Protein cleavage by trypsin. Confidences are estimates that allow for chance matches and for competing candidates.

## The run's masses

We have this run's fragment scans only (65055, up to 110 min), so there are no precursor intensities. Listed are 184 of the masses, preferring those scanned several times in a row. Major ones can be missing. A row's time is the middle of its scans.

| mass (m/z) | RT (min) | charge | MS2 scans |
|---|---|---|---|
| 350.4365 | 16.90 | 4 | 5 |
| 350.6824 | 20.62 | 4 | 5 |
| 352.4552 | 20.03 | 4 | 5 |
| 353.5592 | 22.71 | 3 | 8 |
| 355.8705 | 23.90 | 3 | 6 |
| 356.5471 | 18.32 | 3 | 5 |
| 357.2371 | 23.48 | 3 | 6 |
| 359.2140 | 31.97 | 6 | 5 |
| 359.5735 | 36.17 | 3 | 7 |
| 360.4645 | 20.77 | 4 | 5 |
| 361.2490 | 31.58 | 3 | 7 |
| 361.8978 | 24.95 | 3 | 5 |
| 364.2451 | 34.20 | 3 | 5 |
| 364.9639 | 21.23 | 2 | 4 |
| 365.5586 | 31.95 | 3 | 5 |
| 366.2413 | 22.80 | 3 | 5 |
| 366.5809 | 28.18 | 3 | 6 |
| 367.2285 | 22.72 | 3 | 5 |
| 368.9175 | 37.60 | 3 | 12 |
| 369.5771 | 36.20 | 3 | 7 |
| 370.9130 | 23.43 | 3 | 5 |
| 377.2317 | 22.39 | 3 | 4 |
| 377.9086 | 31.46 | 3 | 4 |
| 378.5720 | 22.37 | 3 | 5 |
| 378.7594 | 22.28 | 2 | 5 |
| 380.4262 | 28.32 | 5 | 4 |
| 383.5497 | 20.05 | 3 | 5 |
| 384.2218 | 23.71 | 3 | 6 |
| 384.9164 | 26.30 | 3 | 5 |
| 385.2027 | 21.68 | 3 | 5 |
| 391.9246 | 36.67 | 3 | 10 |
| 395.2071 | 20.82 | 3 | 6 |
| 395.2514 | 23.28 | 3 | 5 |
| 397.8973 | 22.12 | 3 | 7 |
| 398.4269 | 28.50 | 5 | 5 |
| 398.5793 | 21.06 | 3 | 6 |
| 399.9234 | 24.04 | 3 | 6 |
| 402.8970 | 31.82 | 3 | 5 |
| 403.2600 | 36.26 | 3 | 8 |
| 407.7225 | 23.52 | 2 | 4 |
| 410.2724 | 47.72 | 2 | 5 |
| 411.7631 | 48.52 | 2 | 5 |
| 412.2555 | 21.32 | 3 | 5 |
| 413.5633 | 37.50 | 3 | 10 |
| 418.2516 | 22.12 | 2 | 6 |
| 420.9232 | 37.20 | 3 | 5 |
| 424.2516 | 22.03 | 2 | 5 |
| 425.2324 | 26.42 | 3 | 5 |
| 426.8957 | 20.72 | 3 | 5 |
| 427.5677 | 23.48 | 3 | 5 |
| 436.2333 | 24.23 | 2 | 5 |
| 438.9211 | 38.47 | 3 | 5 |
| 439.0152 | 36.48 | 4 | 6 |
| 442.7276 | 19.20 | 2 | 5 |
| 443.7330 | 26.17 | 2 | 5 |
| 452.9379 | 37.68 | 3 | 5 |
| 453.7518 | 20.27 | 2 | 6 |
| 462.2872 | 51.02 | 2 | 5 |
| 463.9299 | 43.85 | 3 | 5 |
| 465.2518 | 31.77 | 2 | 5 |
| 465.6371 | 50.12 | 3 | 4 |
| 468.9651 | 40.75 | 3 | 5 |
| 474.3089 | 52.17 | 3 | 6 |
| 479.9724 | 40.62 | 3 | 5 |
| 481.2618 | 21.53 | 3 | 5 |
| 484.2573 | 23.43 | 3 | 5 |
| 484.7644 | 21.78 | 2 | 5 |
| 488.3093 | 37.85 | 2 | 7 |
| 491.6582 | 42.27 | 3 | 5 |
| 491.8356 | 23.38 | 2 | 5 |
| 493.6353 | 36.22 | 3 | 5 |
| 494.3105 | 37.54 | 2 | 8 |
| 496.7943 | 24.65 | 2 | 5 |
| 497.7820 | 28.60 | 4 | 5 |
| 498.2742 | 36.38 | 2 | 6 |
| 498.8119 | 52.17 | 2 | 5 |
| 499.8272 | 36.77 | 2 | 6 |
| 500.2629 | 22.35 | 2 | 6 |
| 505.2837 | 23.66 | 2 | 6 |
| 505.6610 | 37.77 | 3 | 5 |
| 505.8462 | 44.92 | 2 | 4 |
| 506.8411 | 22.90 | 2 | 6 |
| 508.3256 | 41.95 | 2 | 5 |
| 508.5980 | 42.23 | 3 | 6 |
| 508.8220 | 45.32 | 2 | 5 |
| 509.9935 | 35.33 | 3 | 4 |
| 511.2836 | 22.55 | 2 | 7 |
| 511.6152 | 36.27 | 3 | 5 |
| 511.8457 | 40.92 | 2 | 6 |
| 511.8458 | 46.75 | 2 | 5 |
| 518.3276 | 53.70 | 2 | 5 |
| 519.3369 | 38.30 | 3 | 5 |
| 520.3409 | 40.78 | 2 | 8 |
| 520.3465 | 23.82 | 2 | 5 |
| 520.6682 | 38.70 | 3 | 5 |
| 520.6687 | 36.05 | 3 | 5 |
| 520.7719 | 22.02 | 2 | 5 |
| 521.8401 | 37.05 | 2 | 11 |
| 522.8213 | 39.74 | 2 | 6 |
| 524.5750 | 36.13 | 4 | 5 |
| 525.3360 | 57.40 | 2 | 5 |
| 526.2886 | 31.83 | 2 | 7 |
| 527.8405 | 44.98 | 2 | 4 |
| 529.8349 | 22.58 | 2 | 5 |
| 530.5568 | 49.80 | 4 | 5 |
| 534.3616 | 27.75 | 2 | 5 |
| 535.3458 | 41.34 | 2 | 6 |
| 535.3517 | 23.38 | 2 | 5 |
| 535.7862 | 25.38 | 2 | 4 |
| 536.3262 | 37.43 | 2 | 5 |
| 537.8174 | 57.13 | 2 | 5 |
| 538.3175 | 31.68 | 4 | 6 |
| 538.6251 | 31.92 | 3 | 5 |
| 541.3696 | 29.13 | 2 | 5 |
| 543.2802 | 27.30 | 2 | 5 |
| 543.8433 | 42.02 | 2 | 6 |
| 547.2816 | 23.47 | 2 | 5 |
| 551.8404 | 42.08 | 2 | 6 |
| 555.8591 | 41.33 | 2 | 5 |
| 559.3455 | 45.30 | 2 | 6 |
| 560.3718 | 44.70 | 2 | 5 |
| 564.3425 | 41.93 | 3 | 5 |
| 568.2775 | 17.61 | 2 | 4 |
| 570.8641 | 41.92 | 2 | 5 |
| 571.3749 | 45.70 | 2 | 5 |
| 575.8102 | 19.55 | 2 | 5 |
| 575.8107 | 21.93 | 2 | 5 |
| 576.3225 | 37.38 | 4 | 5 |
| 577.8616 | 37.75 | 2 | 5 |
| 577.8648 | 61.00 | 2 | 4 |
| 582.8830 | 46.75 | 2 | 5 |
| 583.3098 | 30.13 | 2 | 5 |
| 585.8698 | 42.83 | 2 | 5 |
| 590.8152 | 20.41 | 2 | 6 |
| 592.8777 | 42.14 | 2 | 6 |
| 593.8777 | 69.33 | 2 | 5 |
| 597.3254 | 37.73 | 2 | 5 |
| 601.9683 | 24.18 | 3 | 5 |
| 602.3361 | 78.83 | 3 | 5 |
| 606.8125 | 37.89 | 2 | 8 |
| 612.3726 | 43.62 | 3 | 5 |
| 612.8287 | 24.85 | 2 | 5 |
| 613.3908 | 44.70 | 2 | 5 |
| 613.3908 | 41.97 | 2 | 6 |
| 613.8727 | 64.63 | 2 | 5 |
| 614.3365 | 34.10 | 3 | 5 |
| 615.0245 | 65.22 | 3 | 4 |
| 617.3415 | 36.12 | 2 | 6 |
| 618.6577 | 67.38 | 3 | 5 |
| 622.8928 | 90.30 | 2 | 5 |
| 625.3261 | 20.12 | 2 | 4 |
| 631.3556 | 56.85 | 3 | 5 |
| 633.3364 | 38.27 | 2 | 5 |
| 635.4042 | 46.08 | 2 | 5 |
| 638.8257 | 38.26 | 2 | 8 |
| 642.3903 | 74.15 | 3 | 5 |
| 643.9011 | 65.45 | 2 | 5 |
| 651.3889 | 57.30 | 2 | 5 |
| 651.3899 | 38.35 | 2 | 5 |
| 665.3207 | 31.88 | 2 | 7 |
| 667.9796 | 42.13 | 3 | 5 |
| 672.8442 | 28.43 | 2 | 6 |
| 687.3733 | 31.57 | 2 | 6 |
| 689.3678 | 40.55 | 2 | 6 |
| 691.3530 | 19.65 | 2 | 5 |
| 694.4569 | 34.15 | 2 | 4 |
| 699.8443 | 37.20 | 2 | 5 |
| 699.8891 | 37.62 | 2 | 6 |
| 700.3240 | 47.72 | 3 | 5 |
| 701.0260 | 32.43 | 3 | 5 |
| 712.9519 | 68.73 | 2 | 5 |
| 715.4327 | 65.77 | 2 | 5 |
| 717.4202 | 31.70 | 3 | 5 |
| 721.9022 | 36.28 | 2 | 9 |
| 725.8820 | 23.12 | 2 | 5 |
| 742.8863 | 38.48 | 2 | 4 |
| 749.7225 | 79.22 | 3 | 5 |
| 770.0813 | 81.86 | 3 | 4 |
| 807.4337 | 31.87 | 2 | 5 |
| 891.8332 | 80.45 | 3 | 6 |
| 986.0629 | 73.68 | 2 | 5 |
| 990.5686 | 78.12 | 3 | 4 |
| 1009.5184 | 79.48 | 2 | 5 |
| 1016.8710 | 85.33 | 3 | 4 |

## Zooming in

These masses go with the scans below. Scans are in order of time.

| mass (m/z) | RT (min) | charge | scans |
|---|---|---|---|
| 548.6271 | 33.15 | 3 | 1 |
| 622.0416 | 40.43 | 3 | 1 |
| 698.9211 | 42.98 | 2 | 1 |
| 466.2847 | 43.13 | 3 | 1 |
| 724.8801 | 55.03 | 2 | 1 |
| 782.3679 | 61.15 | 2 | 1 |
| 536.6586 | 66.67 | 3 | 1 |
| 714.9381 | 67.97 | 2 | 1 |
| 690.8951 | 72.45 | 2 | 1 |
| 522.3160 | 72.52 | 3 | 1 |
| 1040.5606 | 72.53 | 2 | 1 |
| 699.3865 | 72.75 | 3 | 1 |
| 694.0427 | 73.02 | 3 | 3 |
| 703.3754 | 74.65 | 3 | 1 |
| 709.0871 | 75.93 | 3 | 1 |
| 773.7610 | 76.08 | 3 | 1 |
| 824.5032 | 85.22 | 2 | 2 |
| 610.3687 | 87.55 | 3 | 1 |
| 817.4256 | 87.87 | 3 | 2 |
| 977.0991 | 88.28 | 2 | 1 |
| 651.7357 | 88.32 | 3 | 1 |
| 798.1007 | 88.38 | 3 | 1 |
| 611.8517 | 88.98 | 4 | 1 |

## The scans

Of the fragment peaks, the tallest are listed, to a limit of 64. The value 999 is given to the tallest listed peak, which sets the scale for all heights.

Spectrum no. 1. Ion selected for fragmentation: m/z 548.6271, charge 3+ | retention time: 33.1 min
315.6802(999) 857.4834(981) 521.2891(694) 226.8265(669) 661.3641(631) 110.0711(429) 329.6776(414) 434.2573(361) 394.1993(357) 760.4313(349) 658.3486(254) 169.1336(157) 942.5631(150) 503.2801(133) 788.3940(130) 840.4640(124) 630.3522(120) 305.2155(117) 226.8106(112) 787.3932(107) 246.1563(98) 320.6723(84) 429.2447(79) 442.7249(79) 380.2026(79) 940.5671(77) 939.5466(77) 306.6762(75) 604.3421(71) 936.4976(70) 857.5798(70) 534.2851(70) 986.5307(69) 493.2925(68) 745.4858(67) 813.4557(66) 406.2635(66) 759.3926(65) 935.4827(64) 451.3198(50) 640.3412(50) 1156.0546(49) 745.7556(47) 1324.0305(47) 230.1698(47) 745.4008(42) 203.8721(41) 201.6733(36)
Matched peaks:
ion	m/z
y5	604.3421
y6 +G	661.3641
y7 +V	760.4313
y8 +P	857.4834
y8++	429.2447
y9 +E	986.5307
b1 +[TMTpro]-E	434.2573
b2 +S	521.2891
b3 +H	658.3486
b3++	329.6776
b4 +E	787.3932
b4++	394.1993
b5++ +P	442.7249
y8-NH3	840.4640
b2-H2O	503.2801
b3-H2O	640.3412
b3-H2O++	320.6723
a1	406.2635
a2	493.2925
a3	630.3522
a4	759.3926
imm(H)	110.0711
whole tag	305.2155
Best candidate: [TMTpro]-ESHEPVGSQTLR, probability 99%

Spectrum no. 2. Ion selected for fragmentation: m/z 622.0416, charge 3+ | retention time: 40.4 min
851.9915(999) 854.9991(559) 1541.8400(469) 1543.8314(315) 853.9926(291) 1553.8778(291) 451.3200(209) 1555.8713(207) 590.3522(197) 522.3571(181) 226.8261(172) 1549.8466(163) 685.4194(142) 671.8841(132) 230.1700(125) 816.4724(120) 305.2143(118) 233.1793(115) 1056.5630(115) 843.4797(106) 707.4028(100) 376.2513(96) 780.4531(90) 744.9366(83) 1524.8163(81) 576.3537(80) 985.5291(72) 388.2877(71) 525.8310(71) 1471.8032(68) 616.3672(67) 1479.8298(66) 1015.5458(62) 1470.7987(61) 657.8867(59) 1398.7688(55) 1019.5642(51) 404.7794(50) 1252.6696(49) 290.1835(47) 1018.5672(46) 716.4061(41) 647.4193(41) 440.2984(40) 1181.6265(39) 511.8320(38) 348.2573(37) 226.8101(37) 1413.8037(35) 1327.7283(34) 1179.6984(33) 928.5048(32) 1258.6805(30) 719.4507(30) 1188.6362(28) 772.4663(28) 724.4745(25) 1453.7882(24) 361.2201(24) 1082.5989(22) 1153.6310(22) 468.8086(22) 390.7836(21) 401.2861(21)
Matched peaks:
ion	m/z
y1 +K[TMTpro]	451.3200
y2 +A	522.3571
y3 +Y	685.4194
y5 +NE	928.5048
y6 +G	985.5291
y7 +A	1056.5630
y8++ +K[TMTpro]	744.9366
b1 +[TMTpro]-A	376.2513
b2++ +K[TMTpro]	404.7794
b3++ +A	440.2984
b4++ +G	468.8086
b5++ +N	525.8310
b6 +E	1179.6984
b6++	590.3522
b7++ +Y	671.8841
b8 +A	1413.8037
b8++	707.4028
a1	348.2573
parent-NH3+++	616.3672
whole tag	305.2143
Best candidate: [TMTpro]-AK[TMTpro]AGNEYAK[TMTpro], probability 99%

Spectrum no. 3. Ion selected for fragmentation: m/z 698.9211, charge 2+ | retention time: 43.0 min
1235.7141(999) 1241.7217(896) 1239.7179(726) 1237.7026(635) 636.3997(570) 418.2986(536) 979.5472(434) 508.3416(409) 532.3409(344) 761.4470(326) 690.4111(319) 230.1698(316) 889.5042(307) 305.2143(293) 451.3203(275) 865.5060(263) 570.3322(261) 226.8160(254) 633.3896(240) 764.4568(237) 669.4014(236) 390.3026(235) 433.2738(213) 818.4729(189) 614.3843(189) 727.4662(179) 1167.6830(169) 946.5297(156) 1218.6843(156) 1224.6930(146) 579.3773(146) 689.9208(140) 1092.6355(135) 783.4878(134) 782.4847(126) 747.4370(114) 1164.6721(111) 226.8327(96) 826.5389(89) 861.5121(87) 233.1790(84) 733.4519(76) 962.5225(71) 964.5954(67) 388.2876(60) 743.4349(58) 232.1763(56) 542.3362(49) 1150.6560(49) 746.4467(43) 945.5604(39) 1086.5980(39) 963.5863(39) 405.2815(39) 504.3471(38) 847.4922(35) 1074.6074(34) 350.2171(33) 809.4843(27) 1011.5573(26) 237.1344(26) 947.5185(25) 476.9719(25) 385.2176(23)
Matched peaks:
ion	m/z
y1 +K[TMTpro]	451.3203
y2 +G	508.3416
y3 +A	579.3773
y4 +G	636.3997
y5 +Q	764.4568
y6 +T	865.5060
y7 +N	979.5472
b1 +[TMTpro]-L	418.2986
b2 +N	532.3409
b3 +T	633.3896
b4 +Q	761.4470
b5 +G	818.4729
b6 +A	889.5042
b7 +G	946.5297
y5-NH3	747.4370
y6-H2O	847.4922
y7-NH3	962.5225
b4-H2O	743.4349
a1	390.3026
a2	504.3471
a4	733.4519
a6	861.5121
parent-H2O++	689.9208
parent-NH3++	690.4111
whole tag	305.2143
Best candidate: [TMTpro]-LNTQGAGK[TMTpro], probability 99%

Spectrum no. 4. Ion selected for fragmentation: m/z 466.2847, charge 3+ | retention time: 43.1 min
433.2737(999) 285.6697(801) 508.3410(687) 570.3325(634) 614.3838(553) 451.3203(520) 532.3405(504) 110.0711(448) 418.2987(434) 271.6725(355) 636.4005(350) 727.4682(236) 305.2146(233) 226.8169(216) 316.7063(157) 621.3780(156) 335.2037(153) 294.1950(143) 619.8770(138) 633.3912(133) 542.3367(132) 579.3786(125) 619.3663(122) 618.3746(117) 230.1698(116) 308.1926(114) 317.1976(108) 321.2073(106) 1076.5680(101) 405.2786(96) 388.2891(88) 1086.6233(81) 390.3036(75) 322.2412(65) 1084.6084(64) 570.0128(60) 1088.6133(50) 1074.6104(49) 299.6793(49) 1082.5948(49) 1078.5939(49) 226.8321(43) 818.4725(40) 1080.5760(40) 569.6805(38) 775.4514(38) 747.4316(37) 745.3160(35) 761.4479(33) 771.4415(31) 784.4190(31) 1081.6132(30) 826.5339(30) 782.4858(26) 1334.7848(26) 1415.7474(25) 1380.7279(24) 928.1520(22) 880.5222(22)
Same neutral mass as scan 3, in a different charge state and at about the same time. Shared peaks include scan 3's b2, b3, b4, b5, y1, y2, y3 and y4.
Matched peaks:
ion	m/z
y1 +K[TMTpro]	451.3203
y2 +G	508.3410
y3 +A	579.3786
y4 +G	636.4005
b1 +[TMTpro]-L	418.2987
b2 +N	532.3405
b3 +T	633.3912
b4 +Q	761.4479
b5 +G	818.4725
y5-NH3	747.4316
a1	390.3036
whole tag	305.2146
Best candidate: [TMTpro]-LNTQGAGK[TMTpro], probability 99%

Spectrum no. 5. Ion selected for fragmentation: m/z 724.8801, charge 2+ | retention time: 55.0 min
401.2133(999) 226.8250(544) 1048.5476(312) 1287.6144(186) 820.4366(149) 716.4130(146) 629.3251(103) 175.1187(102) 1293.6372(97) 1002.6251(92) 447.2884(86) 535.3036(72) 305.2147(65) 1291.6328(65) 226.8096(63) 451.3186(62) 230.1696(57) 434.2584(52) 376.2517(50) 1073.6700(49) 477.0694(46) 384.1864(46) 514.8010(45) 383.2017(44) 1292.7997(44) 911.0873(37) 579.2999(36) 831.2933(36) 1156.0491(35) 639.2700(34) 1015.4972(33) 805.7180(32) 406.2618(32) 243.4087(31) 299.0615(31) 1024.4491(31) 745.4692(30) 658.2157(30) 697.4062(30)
Matched peaks:
ion	m/z
y1 +R	175.1187
y3 +PE	401.2133
y5 +ID	629.3251
y9	1015.4972
b1 +[TMTpro]-E	434.2584
b2 +T	535.3036
b5 +LGD	820.4366
b7 +ID	1048.5476
y3-H2O	383.2017
y3-NH3	384.1864
a1	406.2618
whole tag	305.2147
Best candidate: [TMTpro]-ETLGDIDPER, probability 98%

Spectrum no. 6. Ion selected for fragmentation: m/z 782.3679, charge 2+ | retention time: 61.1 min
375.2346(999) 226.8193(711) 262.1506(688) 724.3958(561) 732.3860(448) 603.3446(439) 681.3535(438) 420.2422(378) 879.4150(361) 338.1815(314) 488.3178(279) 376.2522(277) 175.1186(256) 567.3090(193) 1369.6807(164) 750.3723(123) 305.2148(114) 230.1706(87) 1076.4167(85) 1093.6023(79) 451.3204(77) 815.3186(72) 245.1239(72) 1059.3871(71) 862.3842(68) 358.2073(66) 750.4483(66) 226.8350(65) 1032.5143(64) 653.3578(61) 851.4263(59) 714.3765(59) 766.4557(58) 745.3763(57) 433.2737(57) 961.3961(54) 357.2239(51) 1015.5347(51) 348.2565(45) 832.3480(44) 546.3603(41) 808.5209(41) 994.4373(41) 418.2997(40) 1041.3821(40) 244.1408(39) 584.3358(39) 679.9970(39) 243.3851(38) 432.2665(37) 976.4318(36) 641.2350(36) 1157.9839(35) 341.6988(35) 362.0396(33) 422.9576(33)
Matched peaks:
ion	m/z
y1 +R	175.1186
y2 +S	262.1506
y3 +I	375.2346
y4 +I	488.3178
y5 +D	603.3446
y6 +E	732.3860
b1 +[TMTpro]-D	420.2422
b2 +F	567.3090
b3 +N	681.3535
b4 +C[Trioxidation]	832.3480
b5 +E	961.3961
b6 +D	1076.4167
y2-H2O	244.1408
y2-NH3	245.1239
y3-H2O	357.2239
y3-NH3	358.2073
y6-H2O	714.3765
b4-NH3	815.3186
b6-NH3	1059.3871
a3	653.3578
whole tag	305.2148
Best candidate: [TMTpro]-DFNC[Trioxidation]EDIISR, probability 90%

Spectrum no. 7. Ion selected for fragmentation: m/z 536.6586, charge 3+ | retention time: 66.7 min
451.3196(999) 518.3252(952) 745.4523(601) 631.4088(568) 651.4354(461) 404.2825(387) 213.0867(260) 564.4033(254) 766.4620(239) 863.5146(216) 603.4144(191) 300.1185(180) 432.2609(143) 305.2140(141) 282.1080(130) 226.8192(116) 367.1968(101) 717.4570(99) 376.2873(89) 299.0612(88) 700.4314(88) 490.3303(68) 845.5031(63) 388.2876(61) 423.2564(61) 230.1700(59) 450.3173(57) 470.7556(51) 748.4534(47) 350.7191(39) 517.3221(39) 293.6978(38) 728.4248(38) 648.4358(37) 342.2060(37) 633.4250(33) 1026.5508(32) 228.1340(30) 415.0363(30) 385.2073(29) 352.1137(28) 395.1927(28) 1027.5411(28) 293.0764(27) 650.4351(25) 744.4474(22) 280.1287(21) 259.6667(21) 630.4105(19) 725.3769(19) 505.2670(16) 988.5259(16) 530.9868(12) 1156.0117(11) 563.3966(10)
Matched peaks:
ion	m/z
y1 +K[TMTpro]	451.3196
y2 +L	564.4033
y3 +S	651.4354
y4 +D	766.4620
y5 +P	863.5146
y5++	432.2609
b1 +[TMTpro]-V	404.2825
b2 +N	518.3252
b3 +L	631.4088
b4 +N	745.4523
y3-H2O	633.4250
y4-H2O	748.4534
y5-H2O	845.5031
y5-H2O++	423.2564
b4-NH3	728.4248
b7-H2O	1026.5508
b7-NH3	1027.5411
a1	376.2873
a2	490.3303
a3	603.4144
a4	717.4570
parent-NH3+++	530.9868
PD internal	213.0867
NL internal	228.1340
PDS-H2O internal	282.1080
PDS internal	300.1185
whole tag	305.2140
Best candidate: [TMTpro]-VNLNPDSLK[TMTpro], probability 99%

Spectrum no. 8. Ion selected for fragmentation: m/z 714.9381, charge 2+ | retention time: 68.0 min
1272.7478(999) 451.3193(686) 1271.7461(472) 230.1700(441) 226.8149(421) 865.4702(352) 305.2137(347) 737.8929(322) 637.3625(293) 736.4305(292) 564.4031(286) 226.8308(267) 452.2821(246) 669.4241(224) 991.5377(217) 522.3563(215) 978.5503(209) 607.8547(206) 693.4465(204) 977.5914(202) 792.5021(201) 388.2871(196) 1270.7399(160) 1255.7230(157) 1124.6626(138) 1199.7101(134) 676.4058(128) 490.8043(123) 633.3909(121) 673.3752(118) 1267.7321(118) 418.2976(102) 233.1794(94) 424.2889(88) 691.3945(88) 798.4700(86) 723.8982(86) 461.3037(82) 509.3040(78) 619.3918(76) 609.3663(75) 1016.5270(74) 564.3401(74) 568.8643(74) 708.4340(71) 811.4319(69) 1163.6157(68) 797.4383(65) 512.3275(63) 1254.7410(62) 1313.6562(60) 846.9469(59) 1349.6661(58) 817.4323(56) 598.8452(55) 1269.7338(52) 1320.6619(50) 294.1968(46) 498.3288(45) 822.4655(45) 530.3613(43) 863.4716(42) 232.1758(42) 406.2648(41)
Matched peaks:
ion	m/z
y1 +K[TMTpro]	451.3193
y2 +L	564.4031
y3 +E	693.4465
y6 +GQV	977.5914
b1 +[TMTpro]-F	452.2821
b2 +G	509.3040
b3 +Q	637.3625
b4 +V	736.4305
b5 +E	865.4702
b6 +L	978.5503
a1	424.2889
a3	609.3663
a4	708.4340
whole tag	305.2137
Best candidate: [TMTpro]-FGQVELK[TMTpro], probability 99%

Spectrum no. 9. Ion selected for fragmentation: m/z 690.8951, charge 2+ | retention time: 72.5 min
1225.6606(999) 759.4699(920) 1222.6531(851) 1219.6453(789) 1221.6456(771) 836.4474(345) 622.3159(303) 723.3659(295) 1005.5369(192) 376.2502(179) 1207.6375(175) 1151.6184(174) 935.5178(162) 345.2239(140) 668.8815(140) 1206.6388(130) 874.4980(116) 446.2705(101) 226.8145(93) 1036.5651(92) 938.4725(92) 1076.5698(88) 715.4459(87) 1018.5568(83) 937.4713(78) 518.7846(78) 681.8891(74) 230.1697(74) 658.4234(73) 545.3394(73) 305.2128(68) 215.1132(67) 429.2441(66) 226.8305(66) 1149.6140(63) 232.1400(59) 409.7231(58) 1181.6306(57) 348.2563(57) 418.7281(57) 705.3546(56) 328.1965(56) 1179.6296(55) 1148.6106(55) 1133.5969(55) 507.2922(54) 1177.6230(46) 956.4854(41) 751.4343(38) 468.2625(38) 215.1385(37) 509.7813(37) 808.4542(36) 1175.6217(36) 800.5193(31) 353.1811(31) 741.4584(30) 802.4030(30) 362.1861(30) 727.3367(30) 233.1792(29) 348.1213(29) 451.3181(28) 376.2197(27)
Matched peaks:
ion	m/z
y2 +GR	232.1400
y3 +L	345.2239
y4 +T	446.2705
y5 +V	545.3394
y6 +L	658.4234
y7 +T	759.4699
y8 +D	874.4980
y9 +M	1005.5369
b1 +[TMTpro]-A	376.2502
b2 +M	507.2922
b3 +D	622.3159
b4 +T	723.3659
b5 +L	836.4474
b6 +V	935.5178
b7 +T	1036.5651
y2-NH3	215.1132
y3-NH3	328.1965
y4-NH3	429.2441
y7-H2O	741.4584
b4-H2O	705.3546
b7-H2O	1018.5568
a1	348.2563
a5	808.4542
parent-H2O++	681.8891
MDT internal	348.1213
whole tag	305.2128
Best candidate: [TMTpro]-AMDTLVTLGR, probability 99%

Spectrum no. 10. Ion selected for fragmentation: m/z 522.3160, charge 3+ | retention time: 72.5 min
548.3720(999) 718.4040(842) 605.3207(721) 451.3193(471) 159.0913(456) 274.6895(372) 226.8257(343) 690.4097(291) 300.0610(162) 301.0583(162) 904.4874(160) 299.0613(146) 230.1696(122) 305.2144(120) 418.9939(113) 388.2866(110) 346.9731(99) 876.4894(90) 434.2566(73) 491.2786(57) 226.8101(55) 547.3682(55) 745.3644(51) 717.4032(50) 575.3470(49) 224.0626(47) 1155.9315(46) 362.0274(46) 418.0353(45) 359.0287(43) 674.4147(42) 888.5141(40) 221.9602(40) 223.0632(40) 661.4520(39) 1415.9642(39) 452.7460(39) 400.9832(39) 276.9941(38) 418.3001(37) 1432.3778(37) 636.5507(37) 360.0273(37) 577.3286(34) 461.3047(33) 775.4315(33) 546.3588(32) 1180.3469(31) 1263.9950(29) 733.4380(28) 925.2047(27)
Matched peaks:
ion	m/z
y1 +K[TMTpro]	451.3193
y2 +P	548.3720
y2++	274.6895
y3 +I	661.4520
b1 +[TMTpro]-E	434.2566
b2 +G	491.2786
b3 +N	605.3207
b4 +I	718.4040
b5 +W	904.4874
a3	577.3286
a4	690.4097
a5	876.4894
imm(W)	159.0913
whole tag	305.2144
Best candidate: [TMTpro]-EGNIWIPK[TMTpro], probability 99%

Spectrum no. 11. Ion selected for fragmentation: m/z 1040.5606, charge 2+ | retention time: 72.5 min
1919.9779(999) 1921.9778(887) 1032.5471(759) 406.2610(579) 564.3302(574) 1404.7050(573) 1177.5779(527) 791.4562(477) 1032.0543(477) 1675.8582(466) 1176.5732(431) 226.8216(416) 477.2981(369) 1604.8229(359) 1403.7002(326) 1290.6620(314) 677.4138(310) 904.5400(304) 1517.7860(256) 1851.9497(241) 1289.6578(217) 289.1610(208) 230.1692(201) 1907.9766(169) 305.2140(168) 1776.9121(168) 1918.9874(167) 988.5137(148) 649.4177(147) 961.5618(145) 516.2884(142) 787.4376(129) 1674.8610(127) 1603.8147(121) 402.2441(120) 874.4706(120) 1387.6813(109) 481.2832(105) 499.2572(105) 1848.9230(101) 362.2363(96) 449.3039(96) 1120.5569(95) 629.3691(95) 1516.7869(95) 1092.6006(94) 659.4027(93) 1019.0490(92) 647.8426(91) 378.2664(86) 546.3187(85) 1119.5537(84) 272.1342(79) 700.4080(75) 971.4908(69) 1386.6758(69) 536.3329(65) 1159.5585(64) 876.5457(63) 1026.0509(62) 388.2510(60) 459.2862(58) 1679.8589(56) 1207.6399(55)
Matched peaks:
ion	m/z
y3 +GGR	289.1610
y4 +I	402.2441
y5 +N	516.2884
y6 +L	629.3691
y7 +A	700.4080
y8 +S	787.4376
y9 +S	874.4706
y10 +N	988.5137
y11 +M	1119.5537
y12 +G	1176.5732
y13 +L	1289.6578
y14 +N	1403.7002
y15 +I	1516.7869
y16 +S	1603.8147
y17 +A	1674.8610
b1 +[TMTpro]-T	406.2610
b2 +A	477.2981
b3 +S	564.3302
b4 +I	677.4138
b5 +N	791.4562
b6 +L	904.5400
b7 +G	961.5618
b8 +M	1092.6006
y3-NH3	272.1342
y5-NH3	499.2572
y10-NH3	971.4908
y12-NH3	1159.5585
y14-NH3	1386.6758
b2-H2O	459.2862
b3-H2O	546.3187
b4-H2O	659.4027
a1	378.2664
a2	449.3039
a3	536.3329
a4	649.4177
a6	876.5457
whole tag	305.2140
y11 13C	1120.5569
y12 13C	1177.5779
y13 13C	1290.6620
y14-NH3 13C	1387.6813
Best candidate: [TMTpro]-TASINLGMNSSALNIGGR, probability 99%

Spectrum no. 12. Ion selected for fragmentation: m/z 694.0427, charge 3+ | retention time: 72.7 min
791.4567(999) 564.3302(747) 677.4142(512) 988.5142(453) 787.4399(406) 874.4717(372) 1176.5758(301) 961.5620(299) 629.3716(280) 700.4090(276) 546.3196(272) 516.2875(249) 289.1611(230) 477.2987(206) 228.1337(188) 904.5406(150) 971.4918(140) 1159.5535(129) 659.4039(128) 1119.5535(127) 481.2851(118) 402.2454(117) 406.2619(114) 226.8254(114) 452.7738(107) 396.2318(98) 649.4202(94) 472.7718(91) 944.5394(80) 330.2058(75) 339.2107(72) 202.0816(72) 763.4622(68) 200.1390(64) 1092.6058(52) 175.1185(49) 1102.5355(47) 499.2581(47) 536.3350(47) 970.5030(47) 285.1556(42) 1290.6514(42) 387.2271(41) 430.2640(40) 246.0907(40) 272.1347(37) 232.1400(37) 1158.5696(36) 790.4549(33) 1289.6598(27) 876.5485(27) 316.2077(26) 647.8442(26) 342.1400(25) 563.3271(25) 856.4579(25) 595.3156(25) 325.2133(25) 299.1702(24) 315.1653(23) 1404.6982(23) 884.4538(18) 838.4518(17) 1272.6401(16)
Same neutral mass as scan 11, at another charge and at about the same time. Shared peaks include that scan's y6, y7, y8, y9, y10, y11, y12 and y13.
Matched peaks:
ion	m/z
y1 +R	175.1185
y2 +G	232.1400
y3 +G	289.1611
y4 +I	402.2454
y5 +N	516.2875
y6 +L	629.3716
y7 +A	700.4090
y8 +S	787.4399
y9 +S	874.4717
y10 +N	988.5142
y11 +M	1119.5535
y12 +G	1176.5758
y13 +L	1289.6598
b1 +[TMTpro]-T	406.2619
b2 +A	477.2987
b3 +S	564.3302
b4 +I	677.4142
b5 +N	791.4567
b6 +L	904.5406
b7 +G	961.5620
b8 +M	1092.6058
y3-NH3	272.1347
y5-NH3	499.2581
y9-H2O	856.4579
y10-H2O	970.5030
y10-NH3	971.4918
y11-NH3	1102.5355
y12-H2O	1158.5696
y12-NH3	1159.5535
y13-NH3	1272.6401
b3-H2O	546.3196
b4-H2O	659.4039
b7-NH3	944.5394
a3	536.3350
a4	649.4202
a5	763.4622
a6	876.5485
IN-CO internal	200.1390
NS internal	202.0816
IN internal	228.1337
MN internal	246.0907
NLG internal	285.1556
ALN internal	299.1702
SIN internal	315.1653
Best candidate: [TMTpro]-TASINLGMNSSALNIGGR, probability 99%

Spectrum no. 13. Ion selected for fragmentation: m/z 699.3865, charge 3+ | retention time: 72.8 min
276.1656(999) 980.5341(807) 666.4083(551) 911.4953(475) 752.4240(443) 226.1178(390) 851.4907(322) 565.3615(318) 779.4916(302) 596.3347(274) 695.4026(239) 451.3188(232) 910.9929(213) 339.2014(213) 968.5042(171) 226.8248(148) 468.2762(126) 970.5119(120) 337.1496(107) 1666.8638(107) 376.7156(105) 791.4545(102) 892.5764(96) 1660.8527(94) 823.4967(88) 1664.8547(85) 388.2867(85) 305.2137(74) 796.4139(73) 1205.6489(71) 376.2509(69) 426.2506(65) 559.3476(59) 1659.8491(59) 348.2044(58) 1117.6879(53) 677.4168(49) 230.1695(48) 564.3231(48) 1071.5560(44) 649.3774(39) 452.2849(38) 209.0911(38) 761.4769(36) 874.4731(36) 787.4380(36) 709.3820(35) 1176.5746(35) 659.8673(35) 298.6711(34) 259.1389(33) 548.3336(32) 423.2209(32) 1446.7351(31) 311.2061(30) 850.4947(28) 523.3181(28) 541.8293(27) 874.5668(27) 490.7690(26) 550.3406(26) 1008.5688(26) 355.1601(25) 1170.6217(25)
Matched peaks:
ion	m/z
y2 +TR	276.1656
b1 +[TMTpro]-A	376.2509
b2 +F	523.3181
b4 +GE	709.3820
b5 +S	796.4139
b7 +LV	1008.5688
b14++	910.9929
y2-NH3	259.1389
y9-NH3	1071.5560
y10-NH3	1170.6217
whole tag	305.2137
Best candidate: [TMTpro]-AFGESLVAYRPPIDTR, probability 90%
Looks chimeric with: [TMTpro]-YQVGVEPQLLTNK[TMTpro] (3+), giving y1 451.3188, y2 565.3615, b2 596.3347, y3 666.4083, b3 695.4026, b4 752.4240, y4 779.4916, b5 851.4907, y5 892.5764, b6 980.5341, y7 1117.6879, b8 1205.6489

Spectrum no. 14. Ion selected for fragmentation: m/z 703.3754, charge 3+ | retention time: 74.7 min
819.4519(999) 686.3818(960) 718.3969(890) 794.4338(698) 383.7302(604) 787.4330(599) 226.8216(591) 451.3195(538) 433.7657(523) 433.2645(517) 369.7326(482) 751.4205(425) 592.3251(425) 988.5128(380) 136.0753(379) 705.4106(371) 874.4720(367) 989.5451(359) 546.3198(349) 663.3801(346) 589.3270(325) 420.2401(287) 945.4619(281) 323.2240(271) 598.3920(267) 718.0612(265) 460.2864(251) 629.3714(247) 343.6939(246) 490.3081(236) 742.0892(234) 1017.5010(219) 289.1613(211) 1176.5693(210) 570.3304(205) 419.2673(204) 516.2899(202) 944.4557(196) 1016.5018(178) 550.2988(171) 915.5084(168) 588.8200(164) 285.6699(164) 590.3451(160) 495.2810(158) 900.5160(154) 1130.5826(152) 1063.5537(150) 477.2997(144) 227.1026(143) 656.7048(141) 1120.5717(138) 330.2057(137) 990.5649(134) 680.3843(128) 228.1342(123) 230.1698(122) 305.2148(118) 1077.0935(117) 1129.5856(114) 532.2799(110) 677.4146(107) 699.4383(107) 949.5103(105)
Relative to scan 11, the neutral mass is about 28.00 Da heavier. Shared peaks include that scan's b2, y3, y5, y6, y8, y9, y10 and y12. Moved by the same mass: that scan's b3 to 592.3251, b4 to 705.4106, b5 to 819.4519, b7 to 989.5451.
Matched peaks:
ion	m/z
y3 +GGR	289.1613
y5 +NI	516.2899
y6 +L	629.3714
y8 +SA	787.4330
y9 +S	874.4720
y10 +N	988.5128
y12 +GM	1176.5693
b2 +[TMTpro]-TA	477.2997
b3 +S[Formyl]	592.3251
b4 +I	705.4106
b5 +N	819.4519
b7 +LG	989.5451
b6-NH3	915.5084
a4	677.4146
IGG internal	228.1342
whole tag	305.2148
Best candidate: [TMTpro]-TAS[Formyl]INLGMNSSALNIGGR, probability 85%; alternatively something unlisted, probability 15%

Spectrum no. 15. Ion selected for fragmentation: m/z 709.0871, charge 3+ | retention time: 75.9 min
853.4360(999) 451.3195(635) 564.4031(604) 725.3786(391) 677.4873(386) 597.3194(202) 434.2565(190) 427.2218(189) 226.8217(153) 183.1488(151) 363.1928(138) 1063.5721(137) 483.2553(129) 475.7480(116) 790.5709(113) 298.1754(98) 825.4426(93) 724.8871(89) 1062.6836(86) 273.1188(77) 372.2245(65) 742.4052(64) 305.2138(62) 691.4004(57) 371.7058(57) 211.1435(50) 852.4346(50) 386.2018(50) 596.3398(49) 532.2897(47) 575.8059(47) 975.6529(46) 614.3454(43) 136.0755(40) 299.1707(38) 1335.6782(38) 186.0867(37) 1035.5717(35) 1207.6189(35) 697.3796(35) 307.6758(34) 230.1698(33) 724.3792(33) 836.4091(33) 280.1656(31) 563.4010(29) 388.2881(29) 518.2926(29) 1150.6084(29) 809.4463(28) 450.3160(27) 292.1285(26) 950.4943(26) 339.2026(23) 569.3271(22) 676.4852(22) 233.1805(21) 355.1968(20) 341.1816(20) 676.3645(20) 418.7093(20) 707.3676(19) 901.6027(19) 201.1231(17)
Matched peaks:
ion	m/z
y1 +K[TMTpro]	451.3195
y2 +L	564.4031
y3 +L	677.4873
y4 +L	790.5709
y6 +GQ	975.6529
y7 +S	1062.6836
b1 +[TMTpro]-E	434.2565
b2 +Y	597.3194
b3 +Q	725.3786
b4 +Q	853.4360
b5 +P	950.4943
b6 +I	1063.5721
b7 +S	1150.6084
b8 +G	1207.6189
b9 +Q	1335.6782
y5-NH3	901.6027
b3-H2O	707.3676
b4-NH3	836.4091
a2	569.3271
a3	697.3796
a4	825.4426
a6	1035.5717
PI-CO internal	183.1488
GQ internal	186.0867
IS internal	201.1231
PI internal	211.1435
SGQ internal	273.1188
PIS-H2O internal	280.1656
YQ internal	292.1285
PIS internal	298.1754
GQL internal	299.1707
QPI internal	339.2026
PISG internal	355.1968
ISGQ internal	386.2018
PISGQ internal	483.2553
PISGQL internal	596.3398
imm(Y)	136.0755
whole tag	305.2138
Best candidate: [TMTpro]-EYQQPISGQLLLK[TMTpro], probability 99%

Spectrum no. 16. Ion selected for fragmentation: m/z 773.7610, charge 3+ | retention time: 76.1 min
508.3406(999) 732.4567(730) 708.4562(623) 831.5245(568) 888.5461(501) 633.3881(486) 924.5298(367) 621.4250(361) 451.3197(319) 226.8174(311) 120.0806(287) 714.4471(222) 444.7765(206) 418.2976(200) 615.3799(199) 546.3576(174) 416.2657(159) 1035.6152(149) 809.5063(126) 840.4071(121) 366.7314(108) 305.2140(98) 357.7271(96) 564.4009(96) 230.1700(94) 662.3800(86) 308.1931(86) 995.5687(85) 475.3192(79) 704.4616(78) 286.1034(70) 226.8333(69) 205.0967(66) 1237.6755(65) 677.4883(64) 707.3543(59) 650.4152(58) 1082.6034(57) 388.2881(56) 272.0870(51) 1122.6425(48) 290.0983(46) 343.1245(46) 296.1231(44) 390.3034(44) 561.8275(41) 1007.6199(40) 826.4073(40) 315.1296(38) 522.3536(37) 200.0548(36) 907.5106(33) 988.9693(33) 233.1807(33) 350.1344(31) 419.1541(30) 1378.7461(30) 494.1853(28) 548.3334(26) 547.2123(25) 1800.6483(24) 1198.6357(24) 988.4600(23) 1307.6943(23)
Matched peaks:
ion	m/z
y1 +K[TMTpro]	451.3197
y2 +G	508.3406
y3 +L	621.4250
y4 +S	708.4562
y5 +T	809.5063
y6 +N[Deamidated]	924.5298
y7 +A	995.5687
y8 +S	1082.6034
b1 +[TMTpro]-L	418.2976
b2 +G	475.3192
b3 +A	546.3576
b4 +S	633.3881
b5 +V	732.4567
b6 +V	831.5245
b7 +G	888.5461
b8 +F	1035.6152
b9 +S	1122.6425
b10 +D	1237.6755
y6-NH3	907.5106
b4-H2O	615.3799
b5-H2O	714.4471
a1	390.3034
a5	704.4616
a8	1007.6199
GF internal	205.0967
SDS-H2O internal	272.0870
SDS internal	290.0983
FSD internal	350.1344
imm(F)	120.0806
whole tag	305.2140
Best candidate: [TMTpro]-LGASVVGFSDSAN[Deamidated]TSLGK[TMTpro], probability 99%

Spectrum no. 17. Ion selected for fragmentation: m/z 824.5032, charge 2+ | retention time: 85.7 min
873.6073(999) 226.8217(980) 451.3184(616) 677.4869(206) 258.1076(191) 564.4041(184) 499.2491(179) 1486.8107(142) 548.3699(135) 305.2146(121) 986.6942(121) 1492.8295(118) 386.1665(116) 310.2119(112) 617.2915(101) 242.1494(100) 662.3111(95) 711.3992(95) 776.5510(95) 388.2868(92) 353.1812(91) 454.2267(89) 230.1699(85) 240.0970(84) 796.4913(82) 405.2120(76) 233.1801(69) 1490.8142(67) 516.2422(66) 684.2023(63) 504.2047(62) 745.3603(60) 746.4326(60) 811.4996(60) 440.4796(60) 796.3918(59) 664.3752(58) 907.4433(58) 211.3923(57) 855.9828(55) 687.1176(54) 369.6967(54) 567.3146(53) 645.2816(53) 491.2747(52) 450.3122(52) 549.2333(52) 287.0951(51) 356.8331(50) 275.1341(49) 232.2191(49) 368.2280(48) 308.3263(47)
Matched peaks:
ion	m/z
y1 +K[TMTpro]	451.3184
y2 +I	564.4041
y3 +L	677.4869
y4 +V	776.5510
y5 +P	873.6073
y6 +I	986.6942
b3 +GAE	258.1076
b4 +Q	386.1665
b5 +I	499.2491
b6 +Y	662.3111
b3-H2O	240.0970
b6-NH3	645.2816
QI internal	242.1494
IPV internal	310.2119
QIY internal	405.2120
whole tag	305.2146
Best candidate: GAEQIYIPVLIK[TMTpro], probability 99%

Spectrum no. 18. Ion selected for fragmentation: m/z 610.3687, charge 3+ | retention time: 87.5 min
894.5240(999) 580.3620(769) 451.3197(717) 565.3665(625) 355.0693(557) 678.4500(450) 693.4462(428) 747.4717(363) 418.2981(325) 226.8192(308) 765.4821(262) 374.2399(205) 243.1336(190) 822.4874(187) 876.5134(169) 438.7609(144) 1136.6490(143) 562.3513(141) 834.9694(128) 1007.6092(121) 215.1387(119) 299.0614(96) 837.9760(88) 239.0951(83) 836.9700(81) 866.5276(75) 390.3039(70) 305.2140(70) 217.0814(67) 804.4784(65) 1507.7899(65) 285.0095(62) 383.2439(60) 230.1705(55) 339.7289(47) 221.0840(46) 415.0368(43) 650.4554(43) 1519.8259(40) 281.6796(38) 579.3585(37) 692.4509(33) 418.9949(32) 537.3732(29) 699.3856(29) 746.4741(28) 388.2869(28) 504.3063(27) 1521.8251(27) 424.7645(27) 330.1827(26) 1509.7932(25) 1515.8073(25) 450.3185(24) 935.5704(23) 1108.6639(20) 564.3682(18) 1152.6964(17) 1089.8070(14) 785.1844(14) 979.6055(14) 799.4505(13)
Matched peaks:
ion	m/z
y1 +K[TMTpro]	451.3197
y2 +E	580.3620
y3 +L	693.4462
y4 +E	822.4874
y5 +L	935.5704
b1 +[TMTpro]-I	418.2981
b2 +F	565.3665
b3 +I	678.4500
b4 +S	765.4821
b5 +E	894.5240
b6 +L	1007.6092
b7 +E	1136.6490
y2-H2O	562.3513
y2-H2O++	281.6796
y4-H2O	804.4784
b4-H2O	747.4717
b5-H2O	876.5134
a1	390.3039
a2	537.3732
a3	650.4554
a5	866.5276
EL-CO internal	215.1387
SE internal	217.0814
EL internal	243.1336
whole tag	305.2140
Best candidate: [TMTpro]-IFISELELEK[TMTpro], probability 99%

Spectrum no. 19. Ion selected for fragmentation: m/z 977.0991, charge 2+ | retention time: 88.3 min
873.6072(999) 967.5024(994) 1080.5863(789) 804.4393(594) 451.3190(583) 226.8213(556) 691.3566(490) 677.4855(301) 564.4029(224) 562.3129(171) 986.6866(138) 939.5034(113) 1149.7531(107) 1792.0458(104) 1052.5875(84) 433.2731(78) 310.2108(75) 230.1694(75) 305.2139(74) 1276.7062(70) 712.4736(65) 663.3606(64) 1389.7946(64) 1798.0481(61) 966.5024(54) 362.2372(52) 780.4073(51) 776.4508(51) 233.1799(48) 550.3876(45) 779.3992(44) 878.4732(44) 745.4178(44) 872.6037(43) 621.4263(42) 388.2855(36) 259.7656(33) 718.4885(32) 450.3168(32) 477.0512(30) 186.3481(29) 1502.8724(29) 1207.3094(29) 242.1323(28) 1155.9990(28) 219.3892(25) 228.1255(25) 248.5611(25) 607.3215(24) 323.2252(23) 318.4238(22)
Relative to scan 17, the neutral mass is about 305.19 Da heavier. Shared peaks include that scan's y1, y2, y3, y5 and y6. Shifted by that mass: that scan's b4 to 691.3566, b5 to 804.4393, b6 to 967.5024.
Matched peaks:
ion	m/z
y1 +K[TMTpro]	451.3190
y2 +I	564.4029
y3 +L	677.4855
y5 +PV	873.6072
y6 +I	986.6866
y7 +Y	1149.7531
b1 +[TMTpro]-G	362.2372
b2 +A	433.2731
b3 +E	562.3129
b4 +Q[Deamidated]	691.3566
b5 +I	804.4393
b6 +Y	967.5024
b7 +I	1080.5863
b9 +PV	1276.7062
b10 +L	1389.7946
b11 +I	1502.8724
a4	663.3606
a6	939.5034
a7	1052.5875
IPV internal	310.2108
whole tag	305.2139
Best candidate: [TMTpro]-GAEQ[Deamidated]IYIPVLIK[TMTpro], probability 99%

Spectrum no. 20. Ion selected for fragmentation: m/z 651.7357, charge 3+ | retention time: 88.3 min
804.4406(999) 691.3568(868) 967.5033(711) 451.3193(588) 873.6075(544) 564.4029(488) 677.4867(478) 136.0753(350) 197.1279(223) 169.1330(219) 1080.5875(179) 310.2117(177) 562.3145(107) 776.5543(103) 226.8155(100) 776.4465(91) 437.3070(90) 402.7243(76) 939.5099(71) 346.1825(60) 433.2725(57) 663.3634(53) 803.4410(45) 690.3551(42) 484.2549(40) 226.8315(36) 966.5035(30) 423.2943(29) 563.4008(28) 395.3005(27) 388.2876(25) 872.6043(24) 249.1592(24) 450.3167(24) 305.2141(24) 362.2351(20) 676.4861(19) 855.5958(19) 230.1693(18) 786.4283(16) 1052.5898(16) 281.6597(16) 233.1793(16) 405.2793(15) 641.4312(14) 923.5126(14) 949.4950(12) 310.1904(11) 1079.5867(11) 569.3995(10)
The same neutral mass as scan 19, in a different charge state and at about the same time. Recurring here: scan 19's b4, b5, b6, b7, y1, y2, y3 and y5.
Matched peaks:
ion	m/z
y1 +K[TMTpro]	451.3193
y2 +I	564.4029
y3 +L	677.4867
y4 +V	776.5543
y5 +P	873.6075
y5++	437.3070
b1 +[TMTpro]-G	362.2351
b2 +A	433.2725
b3 +E	562.3145
b4 +Q[Deamidated]	691.3568
b5 +I	804.4406
b6 +Y	967.5033
b7 +I	1080.5875
b5-H2O	786.4283
b6-H2O	949.4950
a2	405.2793
a4	663.3634
a5	776.4465
a6	939.5099
a7	1052.5898
PV-CO internal	169.1330
PV internal	197.1279
IPV internal	310.2117
IPVL internal	423.2943
imm(Y)	136.0753
whole tag	305.2141
Best candidate: [TMTpro]-GAEQ[Deamidated]IYIPVLIK[TMTpro], probability 99%

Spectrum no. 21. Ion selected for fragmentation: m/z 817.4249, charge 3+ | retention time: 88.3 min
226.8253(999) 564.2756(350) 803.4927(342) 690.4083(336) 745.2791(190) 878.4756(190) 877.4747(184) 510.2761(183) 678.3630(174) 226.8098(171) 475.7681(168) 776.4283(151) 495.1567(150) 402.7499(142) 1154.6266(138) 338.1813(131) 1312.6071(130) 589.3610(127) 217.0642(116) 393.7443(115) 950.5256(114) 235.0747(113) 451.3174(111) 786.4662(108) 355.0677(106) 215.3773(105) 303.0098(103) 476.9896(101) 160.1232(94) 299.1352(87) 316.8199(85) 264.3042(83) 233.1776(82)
Matched peaks:
ion	m/z
y2 +YR	338.1813
y4 +PE	564.2756
y6 +VI	776.4283
y7 +T	877.4747
b3 +[TMTpro]-GIN	589.3610
b4 +T	690.4083
b5 +L	803.4927
b6 +M[Oxidation]	950.5256
b5-NH3	786.4662
M[Oxidation]SME internal	495.1567
y7 13C	878.4756
Best candidate: [TMTpro]-GINTLM[Oxidation]SMEYLTVIPEYR, probability 90%

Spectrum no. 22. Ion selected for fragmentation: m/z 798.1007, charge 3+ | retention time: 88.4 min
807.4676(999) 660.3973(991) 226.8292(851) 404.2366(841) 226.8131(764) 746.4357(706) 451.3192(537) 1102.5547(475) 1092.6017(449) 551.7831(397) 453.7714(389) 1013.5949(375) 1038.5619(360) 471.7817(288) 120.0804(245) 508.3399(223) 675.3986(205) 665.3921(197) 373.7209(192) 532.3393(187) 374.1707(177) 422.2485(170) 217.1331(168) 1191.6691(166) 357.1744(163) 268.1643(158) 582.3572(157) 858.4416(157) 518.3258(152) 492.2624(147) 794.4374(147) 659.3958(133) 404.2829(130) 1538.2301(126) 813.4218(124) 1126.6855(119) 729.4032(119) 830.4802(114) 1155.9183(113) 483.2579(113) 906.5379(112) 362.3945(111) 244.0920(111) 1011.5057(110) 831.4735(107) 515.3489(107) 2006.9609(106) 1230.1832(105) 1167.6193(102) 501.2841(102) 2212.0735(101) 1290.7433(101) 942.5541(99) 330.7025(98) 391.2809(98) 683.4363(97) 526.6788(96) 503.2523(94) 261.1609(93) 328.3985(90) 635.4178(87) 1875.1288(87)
Matched peaks:
ion	m/z
y1 +K[TMTpro]	451.3192
y2 +M	582.3572
y3 +M[Oxidation]	729.4032
y4 +E	858.4416
y5++ +F	503.2523
y6 +P	1102.5547
y6++	551.7831
b1 +[TMTpro]-V	404.2829
b3 +GA	532.3393
b4 +Q	660.3973
b5 +F	807.4676
b6 +V	906.5379
b8 +AD	1092.6017
b9 +V	1191.6691
b10 +V	1290.7433
y4-CH4SO	794.4374
y6-CH4SO	1038.5619
PFE internal	374.1707
imm(F)	120.0804
Best candidate: [TMTpro]-VGAQFVADVVPFEM[Oxidation]MK[TMTpro], probability 95%

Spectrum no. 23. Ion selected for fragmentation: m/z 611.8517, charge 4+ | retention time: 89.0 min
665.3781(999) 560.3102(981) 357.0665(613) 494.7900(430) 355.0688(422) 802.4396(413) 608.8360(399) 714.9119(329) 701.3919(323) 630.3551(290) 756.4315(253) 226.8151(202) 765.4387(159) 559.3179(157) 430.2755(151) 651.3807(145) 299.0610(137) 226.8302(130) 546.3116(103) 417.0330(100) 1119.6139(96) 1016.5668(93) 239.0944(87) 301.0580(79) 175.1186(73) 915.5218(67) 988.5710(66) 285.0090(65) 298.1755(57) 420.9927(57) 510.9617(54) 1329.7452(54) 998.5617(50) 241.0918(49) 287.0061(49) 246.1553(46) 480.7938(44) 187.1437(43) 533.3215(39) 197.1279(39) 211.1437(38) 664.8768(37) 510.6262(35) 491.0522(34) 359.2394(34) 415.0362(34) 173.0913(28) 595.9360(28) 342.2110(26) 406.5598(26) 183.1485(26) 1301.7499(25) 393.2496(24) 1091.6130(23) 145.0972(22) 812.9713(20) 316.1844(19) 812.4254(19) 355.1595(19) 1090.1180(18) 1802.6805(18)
Matched peaks:
ion	m/z
y1 +R	175.1186
y2 +A	246.1553
y3 +L	359.2394
y4 +A	430.2755
y5 +E	559.3179
y6 +A	630.3551
y7 +A	701.3919
y8 +T	802.4396
y9 +L	915.5218
y10 +T	1016.5668
b6	988.5710
b6++	494.7900
b7 +M	1119.6139
b7++	560.3102
b8++ +P	608.8360
b9 +L	1329.7452
b9++	665.3781
b10++ +V	714.9119
b11++ +T	765.4387
y3-NH3	342.2110
y10-H2O	998.5617
b11-H2O++	756.4315
b12-H2O++	812.9713
b18-NH3++	1091.6130
a9	1301.7499
TA-CO internal	145.0972
TA internal	173.0913
PL-CO internal	183.1485
PL internal	211.1437
TLT-H2O internal	298.1755
TLT internal	316.1844
Best candidate: [TMTpro]-RLEGVEMPLVTLTAAEALAR, probability 99%

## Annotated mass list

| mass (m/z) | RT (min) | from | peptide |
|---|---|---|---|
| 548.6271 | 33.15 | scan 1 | [TMTpro]-ESHEPVGSQTLR |
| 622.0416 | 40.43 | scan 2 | [TMTpro]-AK[TMTpro]AGNEYAK[TMTpro] |
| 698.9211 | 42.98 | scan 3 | [TMTpro]-LNTQGAGK[TMTpro] |
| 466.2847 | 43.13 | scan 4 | [TMTpro]-LNTQGAGK[TMTpro] |
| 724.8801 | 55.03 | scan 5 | [TMTpro]-ETLGDIDPER |
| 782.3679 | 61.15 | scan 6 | [TMTpro]-DFNC[Trioxidation]EDIISR |
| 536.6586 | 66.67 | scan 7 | [TMTpro]-VNLNPDSLK[TMTpro] |
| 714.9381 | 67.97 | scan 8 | [TMTpro]-FGQVELK[TMTpro] |
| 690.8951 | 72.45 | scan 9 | [TMTpro]-AMDTLVTLGR |
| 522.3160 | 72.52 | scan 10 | [TMTpro]-EGNIWIPK[TMTpro] |
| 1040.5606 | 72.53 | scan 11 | [TMTpro]-TASINLGMNSSALNIGGR |
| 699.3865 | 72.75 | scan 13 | [TMTpro]-AFGESLVAYRPPIDTR |
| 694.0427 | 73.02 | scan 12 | [TMTpro]-TASINLGMNSSALNIGGR |
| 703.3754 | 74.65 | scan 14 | [TMTpro]-TAS[Formyl]INLGMNSSALNIGGR |
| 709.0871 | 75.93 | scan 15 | [TMTpro]-EYQQPISGQLLLK[TMTpro] |
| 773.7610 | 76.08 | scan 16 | [TMTpro]-LGASVVGFSDSAN[Deamidated]TSLGK[TMTpro] |
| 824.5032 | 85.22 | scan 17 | GAEQIYIPVLIK[TMTpro] |
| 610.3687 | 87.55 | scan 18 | [TMTpro]-IFISELELEK[TMTpro] |
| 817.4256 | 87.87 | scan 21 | [TMTpro]-GINTLM[Oxidation]SMEYLTVIPEYR |
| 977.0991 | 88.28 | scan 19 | [TMTpro]-GAEQ[Deamidated]IYIPVLIK[TMTpro] |
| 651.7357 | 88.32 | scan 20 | [TMTpro]-GAEQ[Deamidated]IYIPVLIK[TMTpro] |
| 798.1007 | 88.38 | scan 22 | [TMTpro]-VGAQFVADVVPFEM[Oxidation]MK[TMTpro] |
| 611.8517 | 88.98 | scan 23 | [TMTpro]-RLEGVEMPLVTLTAAEALAR |